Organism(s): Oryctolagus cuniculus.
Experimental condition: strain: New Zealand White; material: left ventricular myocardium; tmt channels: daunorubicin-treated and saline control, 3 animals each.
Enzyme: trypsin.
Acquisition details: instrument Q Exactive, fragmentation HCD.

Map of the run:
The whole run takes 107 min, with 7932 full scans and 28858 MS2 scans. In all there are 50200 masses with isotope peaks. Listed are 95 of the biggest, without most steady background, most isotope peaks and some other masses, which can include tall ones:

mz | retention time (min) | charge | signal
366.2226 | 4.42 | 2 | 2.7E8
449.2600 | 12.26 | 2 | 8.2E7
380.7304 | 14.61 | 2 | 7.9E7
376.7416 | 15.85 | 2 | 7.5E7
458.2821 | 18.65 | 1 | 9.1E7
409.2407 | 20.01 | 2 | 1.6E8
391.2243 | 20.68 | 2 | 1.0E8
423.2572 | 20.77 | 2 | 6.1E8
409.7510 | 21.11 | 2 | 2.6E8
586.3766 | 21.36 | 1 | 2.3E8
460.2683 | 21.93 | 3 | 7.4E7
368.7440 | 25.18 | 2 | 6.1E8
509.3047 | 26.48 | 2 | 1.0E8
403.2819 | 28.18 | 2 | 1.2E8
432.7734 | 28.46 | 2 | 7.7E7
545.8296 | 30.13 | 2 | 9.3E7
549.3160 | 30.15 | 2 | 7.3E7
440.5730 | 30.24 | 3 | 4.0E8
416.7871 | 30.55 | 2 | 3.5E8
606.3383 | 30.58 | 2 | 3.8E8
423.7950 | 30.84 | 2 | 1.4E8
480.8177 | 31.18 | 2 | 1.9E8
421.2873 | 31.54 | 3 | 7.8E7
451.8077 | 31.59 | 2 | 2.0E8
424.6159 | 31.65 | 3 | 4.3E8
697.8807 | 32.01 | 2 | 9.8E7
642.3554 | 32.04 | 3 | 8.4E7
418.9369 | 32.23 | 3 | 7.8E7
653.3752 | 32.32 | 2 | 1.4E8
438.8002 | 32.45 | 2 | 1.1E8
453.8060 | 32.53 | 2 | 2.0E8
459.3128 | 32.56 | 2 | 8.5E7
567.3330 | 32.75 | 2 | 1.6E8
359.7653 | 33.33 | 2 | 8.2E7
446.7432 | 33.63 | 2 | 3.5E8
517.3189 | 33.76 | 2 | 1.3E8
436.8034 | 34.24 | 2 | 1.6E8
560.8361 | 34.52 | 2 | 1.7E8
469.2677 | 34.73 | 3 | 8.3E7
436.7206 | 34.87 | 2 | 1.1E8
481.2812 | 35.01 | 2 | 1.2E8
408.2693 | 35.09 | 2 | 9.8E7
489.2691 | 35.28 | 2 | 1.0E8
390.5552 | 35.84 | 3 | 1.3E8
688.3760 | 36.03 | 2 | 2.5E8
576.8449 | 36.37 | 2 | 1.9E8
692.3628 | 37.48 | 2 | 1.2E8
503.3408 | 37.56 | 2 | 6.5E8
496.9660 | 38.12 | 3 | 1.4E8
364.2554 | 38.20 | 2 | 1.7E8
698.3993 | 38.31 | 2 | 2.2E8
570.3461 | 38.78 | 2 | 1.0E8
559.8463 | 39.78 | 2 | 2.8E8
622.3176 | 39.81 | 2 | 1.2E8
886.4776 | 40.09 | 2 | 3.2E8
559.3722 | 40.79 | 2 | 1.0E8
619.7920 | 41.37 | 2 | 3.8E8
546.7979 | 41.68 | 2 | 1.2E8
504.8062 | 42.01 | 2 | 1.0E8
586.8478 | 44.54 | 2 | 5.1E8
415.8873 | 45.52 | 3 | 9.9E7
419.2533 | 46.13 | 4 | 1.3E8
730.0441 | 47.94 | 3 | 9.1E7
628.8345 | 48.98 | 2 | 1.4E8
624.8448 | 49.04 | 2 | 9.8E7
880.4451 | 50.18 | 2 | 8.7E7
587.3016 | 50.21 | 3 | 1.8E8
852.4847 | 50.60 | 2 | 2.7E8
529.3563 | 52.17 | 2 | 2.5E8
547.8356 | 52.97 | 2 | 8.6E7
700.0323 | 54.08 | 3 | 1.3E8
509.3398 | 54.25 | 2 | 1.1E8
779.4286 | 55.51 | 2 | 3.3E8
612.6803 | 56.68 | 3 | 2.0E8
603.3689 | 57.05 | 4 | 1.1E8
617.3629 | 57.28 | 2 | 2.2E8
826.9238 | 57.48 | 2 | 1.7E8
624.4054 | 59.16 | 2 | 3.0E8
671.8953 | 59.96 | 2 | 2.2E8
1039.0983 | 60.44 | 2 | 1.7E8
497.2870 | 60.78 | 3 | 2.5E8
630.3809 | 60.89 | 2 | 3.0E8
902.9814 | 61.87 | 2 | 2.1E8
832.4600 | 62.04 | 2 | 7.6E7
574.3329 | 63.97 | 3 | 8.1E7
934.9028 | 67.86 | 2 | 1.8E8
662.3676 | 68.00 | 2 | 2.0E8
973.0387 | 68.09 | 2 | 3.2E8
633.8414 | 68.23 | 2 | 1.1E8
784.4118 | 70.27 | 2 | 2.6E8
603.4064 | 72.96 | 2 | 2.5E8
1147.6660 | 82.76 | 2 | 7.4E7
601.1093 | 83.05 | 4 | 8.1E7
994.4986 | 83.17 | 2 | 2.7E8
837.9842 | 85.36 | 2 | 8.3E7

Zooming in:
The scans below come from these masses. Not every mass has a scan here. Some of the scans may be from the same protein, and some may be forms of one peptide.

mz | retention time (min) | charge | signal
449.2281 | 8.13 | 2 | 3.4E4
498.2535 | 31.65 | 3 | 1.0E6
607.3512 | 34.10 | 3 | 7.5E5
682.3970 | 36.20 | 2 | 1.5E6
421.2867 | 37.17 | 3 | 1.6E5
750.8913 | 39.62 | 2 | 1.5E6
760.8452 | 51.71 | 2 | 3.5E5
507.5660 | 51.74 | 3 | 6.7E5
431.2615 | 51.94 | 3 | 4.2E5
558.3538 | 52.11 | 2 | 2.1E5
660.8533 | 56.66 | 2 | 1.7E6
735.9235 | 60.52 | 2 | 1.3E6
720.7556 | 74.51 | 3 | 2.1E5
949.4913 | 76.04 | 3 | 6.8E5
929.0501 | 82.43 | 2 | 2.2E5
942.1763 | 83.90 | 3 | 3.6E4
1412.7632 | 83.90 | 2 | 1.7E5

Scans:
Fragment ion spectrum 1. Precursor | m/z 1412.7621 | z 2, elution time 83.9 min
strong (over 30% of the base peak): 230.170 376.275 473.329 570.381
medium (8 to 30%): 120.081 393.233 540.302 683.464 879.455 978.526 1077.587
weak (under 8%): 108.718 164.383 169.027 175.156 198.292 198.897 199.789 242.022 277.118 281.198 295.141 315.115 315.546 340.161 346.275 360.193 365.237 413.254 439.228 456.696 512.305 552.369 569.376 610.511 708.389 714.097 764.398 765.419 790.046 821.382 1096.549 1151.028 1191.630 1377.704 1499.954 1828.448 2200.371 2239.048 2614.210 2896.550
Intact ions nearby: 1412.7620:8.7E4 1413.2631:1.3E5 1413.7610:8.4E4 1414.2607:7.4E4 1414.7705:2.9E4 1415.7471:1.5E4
Hits:
- (tmt)-YFPAGNVVNQGFFEENVLPPK(tmt) 99%
Protein: Golgi-associated plant pathogenesis-related protein 1 (GLIPR2, A0A5F9CLR3)
Ion assignments:
376.275 y_1 +K(tmt)
473.329 y_2 +P
570.381 y_3 +P
683.464 y_4 +L
393.233 b_1 +(tmt)-Y
540.302 b_2 +F
708.389 b_4 +PA
765.419 b_5 +G
879.455 b_6 +N
978.526 b_7 +V
1077.587 b_8 +V
1191.630 b_9 +N
552.369 y_3-H2O
365.237 a_1
512.305 a_2
277.118 int(FE)
295.141 int(FF)
340.161 int(PAGN)
439.228 int(PAGNV)
120.081 imm F
230.170 cleaved tag

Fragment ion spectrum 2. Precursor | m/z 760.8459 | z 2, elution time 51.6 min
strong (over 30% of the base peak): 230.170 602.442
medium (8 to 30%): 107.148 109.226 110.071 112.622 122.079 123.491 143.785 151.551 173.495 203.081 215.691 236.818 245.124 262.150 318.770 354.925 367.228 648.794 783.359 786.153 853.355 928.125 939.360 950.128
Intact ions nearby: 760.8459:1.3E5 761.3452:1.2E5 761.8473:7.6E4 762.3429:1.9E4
Hits:
- (tmt)-HWDDVVC(mmts)ESR 90%
Protein: Laminin subunit beta 2 (LAMB2, G1SN83)
Ion assignments:
262.150 y_2 +SR
853.355 y_7
367.228 b_1 +(tmt)-H
783.359 b_4 +WDD
245.124 y_2-NH3
110.071 imm H
230.170 cleaved tag

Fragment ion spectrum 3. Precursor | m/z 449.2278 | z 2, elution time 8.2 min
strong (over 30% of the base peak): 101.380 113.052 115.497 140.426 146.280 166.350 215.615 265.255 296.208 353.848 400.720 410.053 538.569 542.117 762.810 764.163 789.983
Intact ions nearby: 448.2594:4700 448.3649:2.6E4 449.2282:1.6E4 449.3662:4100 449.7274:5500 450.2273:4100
Hits: unidentified

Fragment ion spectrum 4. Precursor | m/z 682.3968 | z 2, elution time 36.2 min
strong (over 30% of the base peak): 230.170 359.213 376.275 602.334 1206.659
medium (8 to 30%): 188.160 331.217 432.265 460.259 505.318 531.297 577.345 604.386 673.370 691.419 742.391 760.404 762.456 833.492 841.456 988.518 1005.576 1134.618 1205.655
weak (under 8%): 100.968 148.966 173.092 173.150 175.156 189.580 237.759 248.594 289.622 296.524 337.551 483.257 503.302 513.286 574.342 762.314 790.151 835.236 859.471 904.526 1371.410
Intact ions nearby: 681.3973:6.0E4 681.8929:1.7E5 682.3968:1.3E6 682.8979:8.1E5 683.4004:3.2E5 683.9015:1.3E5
Hits:
- (tmt)-ETAAASVEK(tmt) 99%
Protein: Translin (TSN, G1U7Q6)
Ion assignments:
376.275 y_1 +K(tmt)
505.318 y_2 +E
604.386 y_3 +V
691.419 y_4 +S
762.456 y_5 +A
833.492 y_6 +A
904.526 y_7 +A
1005.576 y_8 +T
359.213 b_1 +(tmt)-E
460.259 b_2 +T
531.297 b_3 +A
602.334 b_4 +A
673.370 b_5 +A
760.404 b_6 +S
859.471 b_7 +V
988.518 b_8 +E
513.286 b_3-H2O
742.391 b_6-H2O
841.456 b_7-H2O
331.217 a_1
432.265 a_2
574.342 a_4
173.092 int(TA)
230.170 cleaved tag

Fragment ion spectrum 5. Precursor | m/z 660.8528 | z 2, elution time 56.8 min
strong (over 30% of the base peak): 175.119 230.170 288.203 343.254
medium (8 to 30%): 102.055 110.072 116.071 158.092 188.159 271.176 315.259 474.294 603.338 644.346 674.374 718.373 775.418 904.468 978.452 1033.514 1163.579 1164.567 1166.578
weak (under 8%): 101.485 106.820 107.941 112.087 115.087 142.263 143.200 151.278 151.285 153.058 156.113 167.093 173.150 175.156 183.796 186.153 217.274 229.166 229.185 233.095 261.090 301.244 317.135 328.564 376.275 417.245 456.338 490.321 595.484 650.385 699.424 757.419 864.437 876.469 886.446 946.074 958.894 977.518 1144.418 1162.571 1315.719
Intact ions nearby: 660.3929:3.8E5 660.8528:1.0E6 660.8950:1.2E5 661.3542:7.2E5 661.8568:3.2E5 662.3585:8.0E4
Hits:
- (tmt)-LMEATEELR 90%
Protein: Laminin subunit beta 2 (LAMB2, G1SN83)
Ion assignments:
175.119 y_1 +R
288.203 y_2 +L
417.245 y_3 +E
718.373 y_6 +ATE
978.452 y_8 +ME
343.254 b_1 +(tmt)-L
474.294 b_2 +M
603.338 b_3 +E
674.374 b_4 +A
775.418 b_5 +T
904.468 b_6 +E
1033.514 b_7 +E
158.092 y_1-NH3
271.176 y_2-NH3
886.446 b_6-H2O
315.259 a_1
876.469 a_6
233.095 int(ME-CO)
261.090 int(ME)
102.055 imm E
112.087 imm R-NH3
230.170 cleaved tag

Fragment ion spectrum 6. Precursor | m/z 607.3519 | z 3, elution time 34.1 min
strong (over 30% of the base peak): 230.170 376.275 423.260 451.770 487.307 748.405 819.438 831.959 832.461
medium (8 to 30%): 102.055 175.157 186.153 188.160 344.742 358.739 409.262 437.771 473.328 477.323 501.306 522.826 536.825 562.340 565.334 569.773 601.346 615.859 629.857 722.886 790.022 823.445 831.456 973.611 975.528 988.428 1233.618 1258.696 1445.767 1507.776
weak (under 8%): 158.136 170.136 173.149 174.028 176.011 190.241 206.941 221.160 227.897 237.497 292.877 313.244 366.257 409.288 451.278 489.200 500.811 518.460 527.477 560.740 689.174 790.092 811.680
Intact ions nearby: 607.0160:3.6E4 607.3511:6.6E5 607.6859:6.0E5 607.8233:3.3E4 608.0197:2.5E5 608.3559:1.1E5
Hits:
- (tmt)-K(tmt)EEGVAGEGEK(tmt) 99%
Protein: Polysaccharide biosynthesis domain-containing protein (PBDC1, G1SEQ2)
Ion assignments:
376.275 y_1 +K(tmt)
562.340 y_3 +GE
748.405 y_5 +GE
819.438 y_6 +A
975.528 y_8 +GV
1233.618 y_10 +EE
358.739 b_2(2+) +(tmt)-K(tmt)E
423.260 b_3(2+) +E
451.770 b_4(2+) +G
501.306 b_5(2+) +V
536.825 b_6(2+) +A
565.334 b_7(2+) +G
1258.696 b_8 +E
629.857 b_8(2+)
722.886 b_10(2+) +GE
487.307 y_2-H2O
601.346 parent-H2O(3+)
102.055 imm E
230.170 cleaved tag

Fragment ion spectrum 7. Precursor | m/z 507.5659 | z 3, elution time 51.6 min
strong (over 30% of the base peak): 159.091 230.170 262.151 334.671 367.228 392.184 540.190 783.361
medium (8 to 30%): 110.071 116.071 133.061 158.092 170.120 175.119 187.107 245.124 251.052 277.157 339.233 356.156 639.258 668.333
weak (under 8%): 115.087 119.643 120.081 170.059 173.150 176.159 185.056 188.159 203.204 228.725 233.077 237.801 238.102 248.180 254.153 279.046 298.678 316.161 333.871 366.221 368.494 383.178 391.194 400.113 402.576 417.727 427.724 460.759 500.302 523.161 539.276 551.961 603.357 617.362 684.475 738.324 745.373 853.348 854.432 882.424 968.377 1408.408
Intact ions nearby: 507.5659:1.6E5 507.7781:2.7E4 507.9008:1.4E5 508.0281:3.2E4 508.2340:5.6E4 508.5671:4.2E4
Same neutral mass as scan 2, at another charge and at about the same time. The peaks in common include that scan's b_1, b_4, y_2 and y_7.
Hits:
- (tmt)-HWDDVVC(mmts)ESR 99%
Protein: Laminin subunit beta 2 (LAMB2, G1SN83)
Ion assignments:
175.119 y_1 +R
262.151 y_2 +S
391.194 y_3 +E
540.190 y_4 +C(mmts)
639.258 y_5 +V
738.324 y_6 +V
853.348 y_7 +D
968.377 y_8 +D
367.228 b_1 +(tmt)-H
277.157 b_2(2+) +W
668.333 b_3 +D
334.671 b_3(2+)
783.361 b_4 +D
392.184 b_4(2+)
882.424 b_5 +V
158.092 y_1-NH3
245.124 y_2-NH3
523.161 y_4-NH3
383.178 b_4-H2O(2+)
339.233 a_1
854.432 a_5
251.052 int(C(mmts)E-CO)
279.046 int(C(mmts)E)
110.071 imm H
159.091 imm W
230.170 cleaved tag

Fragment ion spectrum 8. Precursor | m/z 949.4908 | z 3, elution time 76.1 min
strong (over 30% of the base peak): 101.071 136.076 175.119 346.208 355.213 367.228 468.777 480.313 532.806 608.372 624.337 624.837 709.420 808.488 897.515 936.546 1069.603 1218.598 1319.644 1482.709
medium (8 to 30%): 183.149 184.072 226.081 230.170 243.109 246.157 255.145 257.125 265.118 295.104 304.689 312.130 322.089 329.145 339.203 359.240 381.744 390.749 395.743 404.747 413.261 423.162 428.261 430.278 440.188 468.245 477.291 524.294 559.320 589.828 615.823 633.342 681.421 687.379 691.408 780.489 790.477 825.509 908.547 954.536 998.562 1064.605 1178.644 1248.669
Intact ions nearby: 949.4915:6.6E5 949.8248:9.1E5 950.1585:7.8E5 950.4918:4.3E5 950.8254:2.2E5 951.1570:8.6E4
Hits:
- (tmt)-HLQTVQQNSVYTC(mmts)ATPLQEALAR 99%
Protein: Kynurenine--oxoglutarate transaminase 3 (KYAT3, A0A5F9CC31)
Ion assignments:
175.119 y_1 +R
246.157 y_2 +A
359.240 y_3 +L
430.278 y_4 +A
559.320 y_5 +E
687.379 y_6 +Q
897.515 y_8 +PL
998.562 y_9 +T
1069.603 y_10 +A
1218.598 y_11 +C(mmts)
1319.644 y_12 +T
1482.709 y_13 +Y
367.228 b_1 +(tmt)-H
480.313 b_2 +L
608.372 b_3 +Q
304.689 b_3(2+)
709.420 b_4 +T
355.213 b_4(2+)
808.488 b_5 +V
404.747 b_5(2+)
936.546 b_6 +Q
468.777 b_6(2+)
1064.605 b_7 +Q
532.806 b_7(2+)
1178.644 b_8 +N
589.828 b_8(2+)
633.342 b_9(2+) +S
691.408 b_4-H2O
346.208 b_4-H2O(2+)
790.477 b_5-H2O
395.743 b_5-H2O(2+)
524.294 b_7-NH3(2+)
624.337 b_9-H2O(2+)
681.421 a_4
780.489 a_5
908.547 a_6
243.109 int(QN)
257.125 int(QQ)
265.118 int(YT)
322.089 int(TC(mmts)A)
329.145 int(QEA)
339.203 int(PLQ)
468.245 int(PLQE)
101.071 imm Q
136.076 imm Y
230.170 cleaved tag
624.837 b_9-H2O(2+) M+1

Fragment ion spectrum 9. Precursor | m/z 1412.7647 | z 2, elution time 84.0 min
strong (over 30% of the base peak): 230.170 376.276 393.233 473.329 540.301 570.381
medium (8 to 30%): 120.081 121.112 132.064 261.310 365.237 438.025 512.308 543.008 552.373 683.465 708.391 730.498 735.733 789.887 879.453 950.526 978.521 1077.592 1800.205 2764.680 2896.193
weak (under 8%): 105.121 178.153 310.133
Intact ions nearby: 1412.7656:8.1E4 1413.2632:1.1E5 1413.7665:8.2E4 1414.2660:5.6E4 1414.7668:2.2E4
The same precursor as scan 1 and at about the same time. Shared peaks include scan 1's b_4, b_6, b_7, b_8, y_1, y_2, y_3 and y_4.
Hits:
- (tmt)-YFPAGNVVNQGFFEENVLPPK(tmt) 99%
Protein: Golgi-associated plant pathogenesis-related protein 1 (GLIPR2, A0A5F9CLR3)
Ion assignments:
376.276 y_1 +K(tmt)
473.329 y_2 +P
570.381 y_3 +P
683.465 y_4 +L
393.233 b_1 +(tmt)-Y
540.301 b_2 +F
708.391 b_4 +PA
879.453 b_6 +GN
978.521 b_7 +V
1077.592 b_8 +V
552.373 y_3-H2O
365.237 a_1
512.308 a_2
950.526 a_7
120.081 imm F
230.170 cleaved tag

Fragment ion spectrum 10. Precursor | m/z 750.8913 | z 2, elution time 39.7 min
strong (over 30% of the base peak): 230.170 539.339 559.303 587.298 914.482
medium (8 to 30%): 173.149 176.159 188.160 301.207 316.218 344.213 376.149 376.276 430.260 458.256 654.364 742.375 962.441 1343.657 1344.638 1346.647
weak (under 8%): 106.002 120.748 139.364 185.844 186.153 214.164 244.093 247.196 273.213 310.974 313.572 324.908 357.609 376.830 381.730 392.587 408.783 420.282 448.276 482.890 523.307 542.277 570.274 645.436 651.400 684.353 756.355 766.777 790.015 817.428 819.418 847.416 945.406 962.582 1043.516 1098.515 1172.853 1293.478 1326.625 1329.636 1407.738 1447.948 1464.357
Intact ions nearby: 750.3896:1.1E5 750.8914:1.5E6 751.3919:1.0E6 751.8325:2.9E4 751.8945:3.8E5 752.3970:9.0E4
Hits:
- (tmt)-NNEPYDYK(tmt) 99%
Protein: Kynurenine--oxoglutarate transaminase 3 (KYAT3, A0A5F9CC31)
Ion assignments:
376.276 y_1 +K(tmt)
539.339 y_2 +Y
654.364 y_3 +D
817.428 y_4 +Y
914.482 y_5 +P
1043.516 y_6 +E
344.213 b_1 +(tmt)-N
458.256 b_2 +N
587.298 b_3 +E
684.353 b_4 +P
847.416 b_5 +Y
962.441 b_6 +D
570.274 b_3-NH3
945.406 b_6-NH3
316.218 a_1
430.260 a_2
559.303 a_3
819.418 a_5
742.375 parent-NH3(2+)
244.093 int(NE)
376.149 int(PYD)
230.170 cleaved tag

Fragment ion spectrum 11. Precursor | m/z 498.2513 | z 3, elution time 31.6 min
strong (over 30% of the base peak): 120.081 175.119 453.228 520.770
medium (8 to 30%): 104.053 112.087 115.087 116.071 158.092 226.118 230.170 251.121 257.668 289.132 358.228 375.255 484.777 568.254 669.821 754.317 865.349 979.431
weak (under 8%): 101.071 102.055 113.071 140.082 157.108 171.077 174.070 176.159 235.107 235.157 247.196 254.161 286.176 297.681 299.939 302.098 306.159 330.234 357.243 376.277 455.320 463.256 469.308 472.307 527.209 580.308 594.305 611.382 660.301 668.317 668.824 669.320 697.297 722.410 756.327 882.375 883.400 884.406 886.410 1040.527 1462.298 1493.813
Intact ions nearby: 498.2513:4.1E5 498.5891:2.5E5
Hits:
- (tmt)-QRPQGEDFMR 90%
Protein: NPC intracellular cholesterol transporter 1 (NPC1, U3KNR7)
Ion assignments:
175.119 y_1 +R
306.159 y_2 +M
453.228 y_3 +F
568.254 y_4 +D
697.297 y_5 +E
754.317 y_6 +G
882.375 y_7 +Q
979.431 y_8 +P
358.228 b_1 +(tmt)-Q
257.668 b_2(2+) +R
611.382 b_3 +P
463.256 b_6(2+) +QGE
1040.527 b_7 +D
520.770 b_7(2+)
594.305 b_8(2+) +F
157.108 y_1-H2O
158.092 y_1-NH3
289.132 y_2-NH3
865.349 y_7-NH3
297.681 b_3-NH3(2+)
722.410 b_4-NH3
330.234 a_1
226.118 int(PQ)
254.161 int(RP)
302.098 int(GED)
527.209 int(PQGED)
101.071 imm Q
102.055 imm E
104.053 imm M
112.087 imm R-NH3
120.081 imm F
230.170 cleaved tag

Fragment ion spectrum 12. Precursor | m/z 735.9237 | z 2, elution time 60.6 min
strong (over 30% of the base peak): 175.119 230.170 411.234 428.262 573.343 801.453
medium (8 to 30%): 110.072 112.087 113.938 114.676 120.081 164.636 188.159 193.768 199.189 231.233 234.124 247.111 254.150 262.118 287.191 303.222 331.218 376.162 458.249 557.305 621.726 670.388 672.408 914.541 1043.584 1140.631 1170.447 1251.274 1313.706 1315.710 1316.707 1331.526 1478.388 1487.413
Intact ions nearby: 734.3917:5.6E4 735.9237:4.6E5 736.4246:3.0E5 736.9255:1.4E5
Hits:
- (tmt)-TLEVEIEPGVR 99%
Protein: DnaJ homolog subfamily B member 11 (DNAJB11, G1SGQ0)
Ion assignments:
175.119 y_1 +R
428.262 y_4 +PGV
557.305 y_5 +E
670.388 y_6 +I
331.218 b_1 +(tmt)-T
573.343 b_3 +LE
672.408 b_4 +V
801.453 b_5 +E
914.541 b_6 +I
1043.584 b_7 +E
1140.631 b_8 +P
411.234 y_4-NH3
303.222 a_1
254.150 int(PGV)
112.087 imm R-NH3
230.170 cleaved tag

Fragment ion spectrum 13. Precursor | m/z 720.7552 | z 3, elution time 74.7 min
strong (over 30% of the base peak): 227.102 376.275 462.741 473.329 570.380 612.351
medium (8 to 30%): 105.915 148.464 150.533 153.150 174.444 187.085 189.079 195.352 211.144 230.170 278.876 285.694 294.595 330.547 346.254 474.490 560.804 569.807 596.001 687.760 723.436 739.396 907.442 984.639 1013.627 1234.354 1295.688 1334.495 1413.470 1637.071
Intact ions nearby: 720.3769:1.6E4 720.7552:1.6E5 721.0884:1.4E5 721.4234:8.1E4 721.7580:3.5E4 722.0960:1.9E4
Hits:
- (tmt)-YYRPDLTIPEIPPK(tmt) 90%
Protein: Ubiquinol-cytochrome c reductase complex assembly factor 6 (UQCC6, A0A5F9C9L6)
Ion assignments:
376.275 y_1 +K(tmt)
473.329 y_2 +P
570.380 y_3 +P
285.694 y_3(2+)
462.741 b_5(2+)
569.807 b_7(2+) +LT
739.396 b_10(2+) +IPE
907.442 b_5-NH3
560.804 b_7-H2O(2+)
211.144 int(IP)
227.102 int(PE)
230.170 cleaved tag

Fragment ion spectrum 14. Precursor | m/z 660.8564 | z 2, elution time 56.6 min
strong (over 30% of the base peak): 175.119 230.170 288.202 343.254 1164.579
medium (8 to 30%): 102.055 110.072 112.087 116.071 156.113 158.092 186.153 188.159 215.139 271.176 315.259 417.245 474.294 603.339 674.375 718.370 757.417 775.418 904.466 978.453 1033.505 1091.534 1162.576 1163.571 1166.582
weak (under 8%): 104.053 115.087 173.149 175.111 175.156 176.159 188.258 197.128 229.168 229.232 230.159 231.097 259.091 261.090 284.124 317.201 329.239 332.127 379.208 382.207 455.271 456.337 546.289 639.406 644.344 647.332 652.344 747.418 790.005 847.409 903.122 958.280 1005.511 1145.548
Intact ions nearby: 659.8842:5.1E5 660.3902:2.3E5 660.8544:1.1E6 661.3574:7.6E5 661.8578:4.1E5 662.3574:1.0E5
The same precursor as scan 5 and at about the same time. The peaks in common include scan 5's b_5, b_6, b_7, y_1, y_2, y_3, y_6 and y_8.
Hits:
- (tmt)-LMEATEELR 99%
Protein: Laminin subunit beta 2 (LAMB2, G1SN83)
Ion assignments:
175.119 y_1 +R
288.202 y_2 +L
417.245 y_3 +E
546.289 y_4 +E
647.332 y_5 +T
718.370 y_6 +A
847.409 y_7 +E
978.453 y_8 +M
343.254 b_1 +(tmt)-L
474.294 b_2 +M
603.339 b_3 +E
674.375 b_4 +A
775.418 b_5 +T
904.466 b_6 +E
1033.505 b_7 +E
158.092 y_1-NH3
271.176 y_2-NH3
757.417 b_5-H2O
315.259 a_1
1005.511 a_7
652.344 parent-NH3(2+)
231.097 int(TE)
259.091 int(EE)
261.090 int(ME)
332.127 int(MEA)
102.055 imm E
104.053 imm M
112.087 imm R-NH3
230.170 cleaved tag

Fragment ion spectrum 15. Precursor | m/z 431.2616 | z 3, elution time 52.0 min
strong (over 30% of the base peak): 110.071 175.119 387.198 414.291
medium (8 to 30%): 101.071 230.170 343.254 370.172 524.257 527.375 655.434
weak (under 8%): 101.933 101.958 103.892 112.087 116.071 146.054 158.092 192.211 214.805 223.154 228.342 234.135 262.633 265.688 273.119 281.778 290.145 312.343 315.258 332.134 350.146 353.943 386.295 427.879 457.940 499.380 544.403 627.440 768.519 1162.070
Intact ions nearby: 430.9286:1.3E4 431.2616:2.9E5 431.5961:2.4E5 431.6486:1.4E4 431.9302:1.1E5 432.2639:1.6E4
Hits:
- (tmt)-LALQLHPDR 99%
Protein: DnaJ homolog subfamily B member 11 (DNAJB11, G1SGQ0)
Ion assignments:
175.119 y_1 +R
290.145 y_2 +D
387.198 y_3 +P
524.257 y_4 +H
262.633 y_4(2+)
343.254 b_1 +(tmt)-L
414.291 b_2 +A
527.375 b_3 +L
655.434 b_4 +Q
768.519 b_5 +L
158.092 y_1-NH3
273.119 y_2-NH3
370.172 y_3-NH3
315.258 a_1
386.295 a_2
499.380 a_3
627.440 a_4
350.146 int(HPD)
101.071 imm Q
110.071 imm H
112.087 imm R-NH3
230.170 cleaved tag

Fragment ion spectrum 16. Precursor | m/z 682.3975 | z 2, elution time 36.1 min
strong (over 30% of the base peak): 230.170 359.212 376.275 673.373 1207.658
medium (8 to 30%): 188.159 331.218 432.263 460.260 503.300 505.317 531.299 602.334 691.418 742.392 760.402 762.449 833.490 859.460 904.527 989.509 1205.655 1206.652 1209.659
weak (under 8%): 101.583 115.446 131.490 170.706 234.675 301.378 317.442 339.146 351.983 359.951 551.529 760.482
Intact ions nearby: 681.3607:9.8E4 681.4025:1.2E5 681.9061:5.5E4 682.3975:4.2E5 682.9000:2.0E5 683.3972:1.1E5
Same precursor as scan 4 and at about the same time. Recurring here: that scan's b_5, b_6, y_1, y_2, y_4, y_5, y_6 and y_7.
Hits:
- (tmt)-ETAAASVEK(tmt) 99%
Protein: Translin (TSN, G1U7Q6)
Ion assignments:
376.275 y_1 +K(tmt)
505.317 y_2 +E
691.418 y_4 +SV
762.449 y_5 +A
833.490 y_6 +A
904.527 y_7 +A
359.212 b_1 +(tmt)-E
460.260 b_2 +T
531.299 b_3 +A
602.334 b_4 +A
673.373 b_5 +A
760.402 b_6 +S
742.392 b_6-H2O
331.218 a_1
432.263 a_2
230.170 cleaved tag

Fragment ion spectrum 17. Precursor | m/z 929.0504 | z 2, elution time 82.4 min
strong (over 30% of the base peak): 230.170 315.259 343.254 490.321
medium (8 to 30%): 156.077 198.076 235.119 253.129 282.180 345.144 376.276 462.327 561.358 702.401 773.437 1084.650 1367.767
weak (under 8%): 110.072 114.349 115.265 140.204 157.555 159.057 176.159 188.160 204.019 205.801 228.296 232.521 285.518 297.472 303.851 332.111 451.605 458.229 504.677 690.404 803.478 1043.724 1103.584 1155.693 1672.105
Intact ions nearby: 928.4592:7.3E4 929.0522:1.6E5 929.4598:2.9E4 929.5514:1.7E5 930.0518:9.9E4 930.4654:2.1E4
Hits:
- (tmt)-LFPDAPLALEANK(tmt) 99%
Protein: Interleukin enhancer binding factor 3 (ILF3, G1T6I6)
Ion assignments:
376.276 y_1 +K(tmt)
561.358 y_3 +AN
690.404 y_4 +E
803.478 y_5 +L
1084.650 y_8 +PLA
1155.693 y_9 +A
343.254 b_1 +(tmt)-L
490.321 b_2 +F
702.401 b_4 +PD
773.437 b_5 +A
1367.767 b_11
315.259 a_1
462.327 a_2
282.180 int(APL)
230.170 cleaved tag

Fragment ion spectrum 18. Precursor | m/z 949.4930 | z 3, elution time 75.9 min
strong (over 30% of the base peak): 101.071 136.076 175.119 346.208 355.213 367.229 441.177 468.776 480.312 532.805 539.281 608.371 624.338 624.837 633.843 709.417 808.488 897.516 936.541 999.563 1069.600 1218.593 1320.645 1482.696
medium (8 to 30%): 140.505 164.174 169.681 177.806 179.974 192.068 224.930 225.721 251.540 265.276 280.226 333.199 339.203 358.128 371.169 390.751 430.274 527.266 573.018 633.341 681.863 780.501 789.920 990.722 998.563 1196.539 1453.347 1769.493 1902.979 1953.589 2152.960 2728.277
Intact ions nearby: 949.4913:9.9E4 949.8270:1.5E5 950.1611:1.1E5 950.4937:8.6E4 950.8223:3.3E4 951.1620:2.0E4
The same precursor as scan 8 and at about the same time. Recurring here: scan 8's b_9(2+), y_1, y_4, y_8, y_9, y_10, y_11 and y_13.
Hits:
- (tmt)-HLQTVQQNSVYTC(mmts)ATPLQEALAR 99%
Protein: Kynurenine--oxoglutarate transaminase 3 (KYAT3, A0A5F9CC31)
Ion assignments:
175.119 y_1 +R
430.274 y_4 +ALA
897.516 y_8
998.563 y_9 +T
1069.600 y_10 +A
1218.593 y_11 +C(mmts)
1482.696 y_13 +YT
367.229 b_1 +(tmt)-H
480.312 b_2 +L
608.371 b_3 +Q
709.417 b_4 +T
355.213 b_4(2+)
808.488 b_5 +V
936.541 b_6 +Q
468.776 b_6(2+)
532.805 b_7(2+) +Q
633.341 b_9(2+) +NS
346.208 b_4-H2O(2+)
624.338 b_9-H2O(2+)
339.203 int(PLQ)
371.169 int(QQN)
539.281 int(PLQEA)
101.071 imm Q
136.076 imm Y
624.837 b_9-H2O(2+) M+1
633.843 b_9(2+) M+1
999.563 y_9 M+1

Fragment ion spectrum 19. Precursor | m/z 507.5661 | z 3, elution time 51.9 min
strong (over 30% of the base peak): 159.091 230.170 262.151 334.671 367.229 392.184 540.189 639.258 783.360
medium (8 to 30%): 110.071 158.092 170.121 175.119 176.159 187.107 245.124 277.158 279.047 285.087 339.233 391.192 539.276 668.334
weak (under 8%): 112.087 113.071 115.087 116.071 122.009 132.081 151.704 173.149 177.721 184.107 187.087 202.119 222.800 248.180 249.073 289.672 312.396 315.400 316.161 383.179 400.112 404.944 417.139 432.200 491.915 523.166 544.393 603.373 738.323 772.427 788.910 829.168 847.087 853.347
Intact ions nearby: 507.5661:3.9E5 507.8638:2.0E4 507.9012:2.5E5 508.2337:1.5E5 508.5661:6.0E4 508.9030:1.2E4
Same precursor as scan 7 and at about the same time. Recurring here: that scan's b_4(2+), y_1, y_2, y_3, y_4, y_5, y_6 and y_7.
Hits:
- (tmt)-HWDDVVC(mmts)ESR 99%
Protein: Laminin subunit beta 2 (LAMB2, G1SN83)
Ion assignments:
175.119 y_1 +R
262.151 y_2 +S
391.192 y_3 +E
540.189 y_4 +C(mmts)
639.258 y_5 +V
738.323 y_6 +V
853.347 y_7 +D
367.229 b_1 +(tmt)-H
277.158 b_2(2+) +W
668.334 b_3 +D
334.671 b_3(2+)
783.360 b_4 +D
392.184 b_4(2+)
158.092 y_1-NH3
245.124 y_2-NH3
523.166 y_4-NH3
383.179 b_4-H2O(2+)
339.233 a_1
249.073 int(VC(mmts))
279.047 int(C(mmts)E)
417.139 int(WDD)
110.071 imm H
112.087 imm R-NH3
159.091 imm W
230.170 cleaved tag

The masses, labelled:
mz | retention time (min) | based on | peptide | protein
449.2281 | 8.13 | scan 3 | not assigned | -
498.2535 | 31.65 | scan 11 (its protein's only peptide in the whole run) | (tmt)-QRPQGEDFMR | NPC1 (rests on one peptide)
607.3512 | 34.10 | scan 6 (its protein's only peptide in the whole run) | (tmt)-K(tmt)EEGVAGEGEK(tmt) | PBDC1 (rests on one peptide)
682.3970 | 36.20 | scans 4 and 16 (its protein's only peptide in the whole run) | (tmt)-ETAAASVEK(tmt) | TSN (rests on one peptide)
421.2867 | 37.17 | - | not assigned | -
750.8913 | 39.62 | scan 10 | (tmt)-NNEPYDYK(tmt) | KYAT3
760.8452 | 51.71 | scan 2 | (tmt)-HWDDVVC(mmts)ESR | LAMB2
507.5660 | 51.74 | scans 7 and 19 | (tmt)-HWDDVVC(mmts)ESR | LAMB2
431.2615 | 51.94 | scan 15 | (tmt)-LALQLHPDR | DNAJB11
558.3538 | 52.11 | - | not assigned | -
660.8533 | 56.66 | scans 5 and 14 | (tmt)-LMEATEELR | LAMB2
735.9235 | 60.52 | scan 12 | (tmt)-TLEVEIEPGVR | DNAJB11
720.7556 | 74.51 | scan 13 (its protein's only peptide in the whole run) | (tmt)-YYRPDLTIPEIPPK(tmt) | UQCC6 (rests on one peptide)
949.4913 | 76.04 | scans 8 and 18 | (tmt)-HLQTVQQNSVYTC(mmts)ATPLQEALAR | KYAT3
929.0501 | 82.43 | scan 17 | (tmt)-LFPDAPLALEANK(tmt) | ILF3
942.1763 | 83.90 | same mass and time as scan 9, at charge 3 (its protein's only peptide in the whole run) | (tmt)-YFPAGNVVNQGFFEENVLPPK(tmt) | GLIPR2 (rests on one peptide)
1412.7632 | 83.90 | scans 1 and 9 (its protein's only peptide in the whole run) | (tmt)-YFPAGNVVNQGFFEENVLPPK(tmt) | GLIPR2 (rests on one peptide)

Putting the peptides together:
- Scans 2, 5, 7, 14 and 19: 2 peptides of Laminin subunit beta 2 (LAMB2, G1SN83). These scans cover residues 199-208 and 1262-1270 of its 1802 residues.
- Scans 8, 10 and 18: 2 peptides of Kynurenine--oxoglutarate transaminase 3 (KYAT3, A0A5F9CC31). These scans cover residues 301-323 and 389-396 of its 470 residues.
- Scans 12 and 15: 2 peptides of DnaJ homolog subfamily B member 11 (DNAJB11, G1SGQ0). These scans cover residues 48-56 and 207-217 of its 373 residues.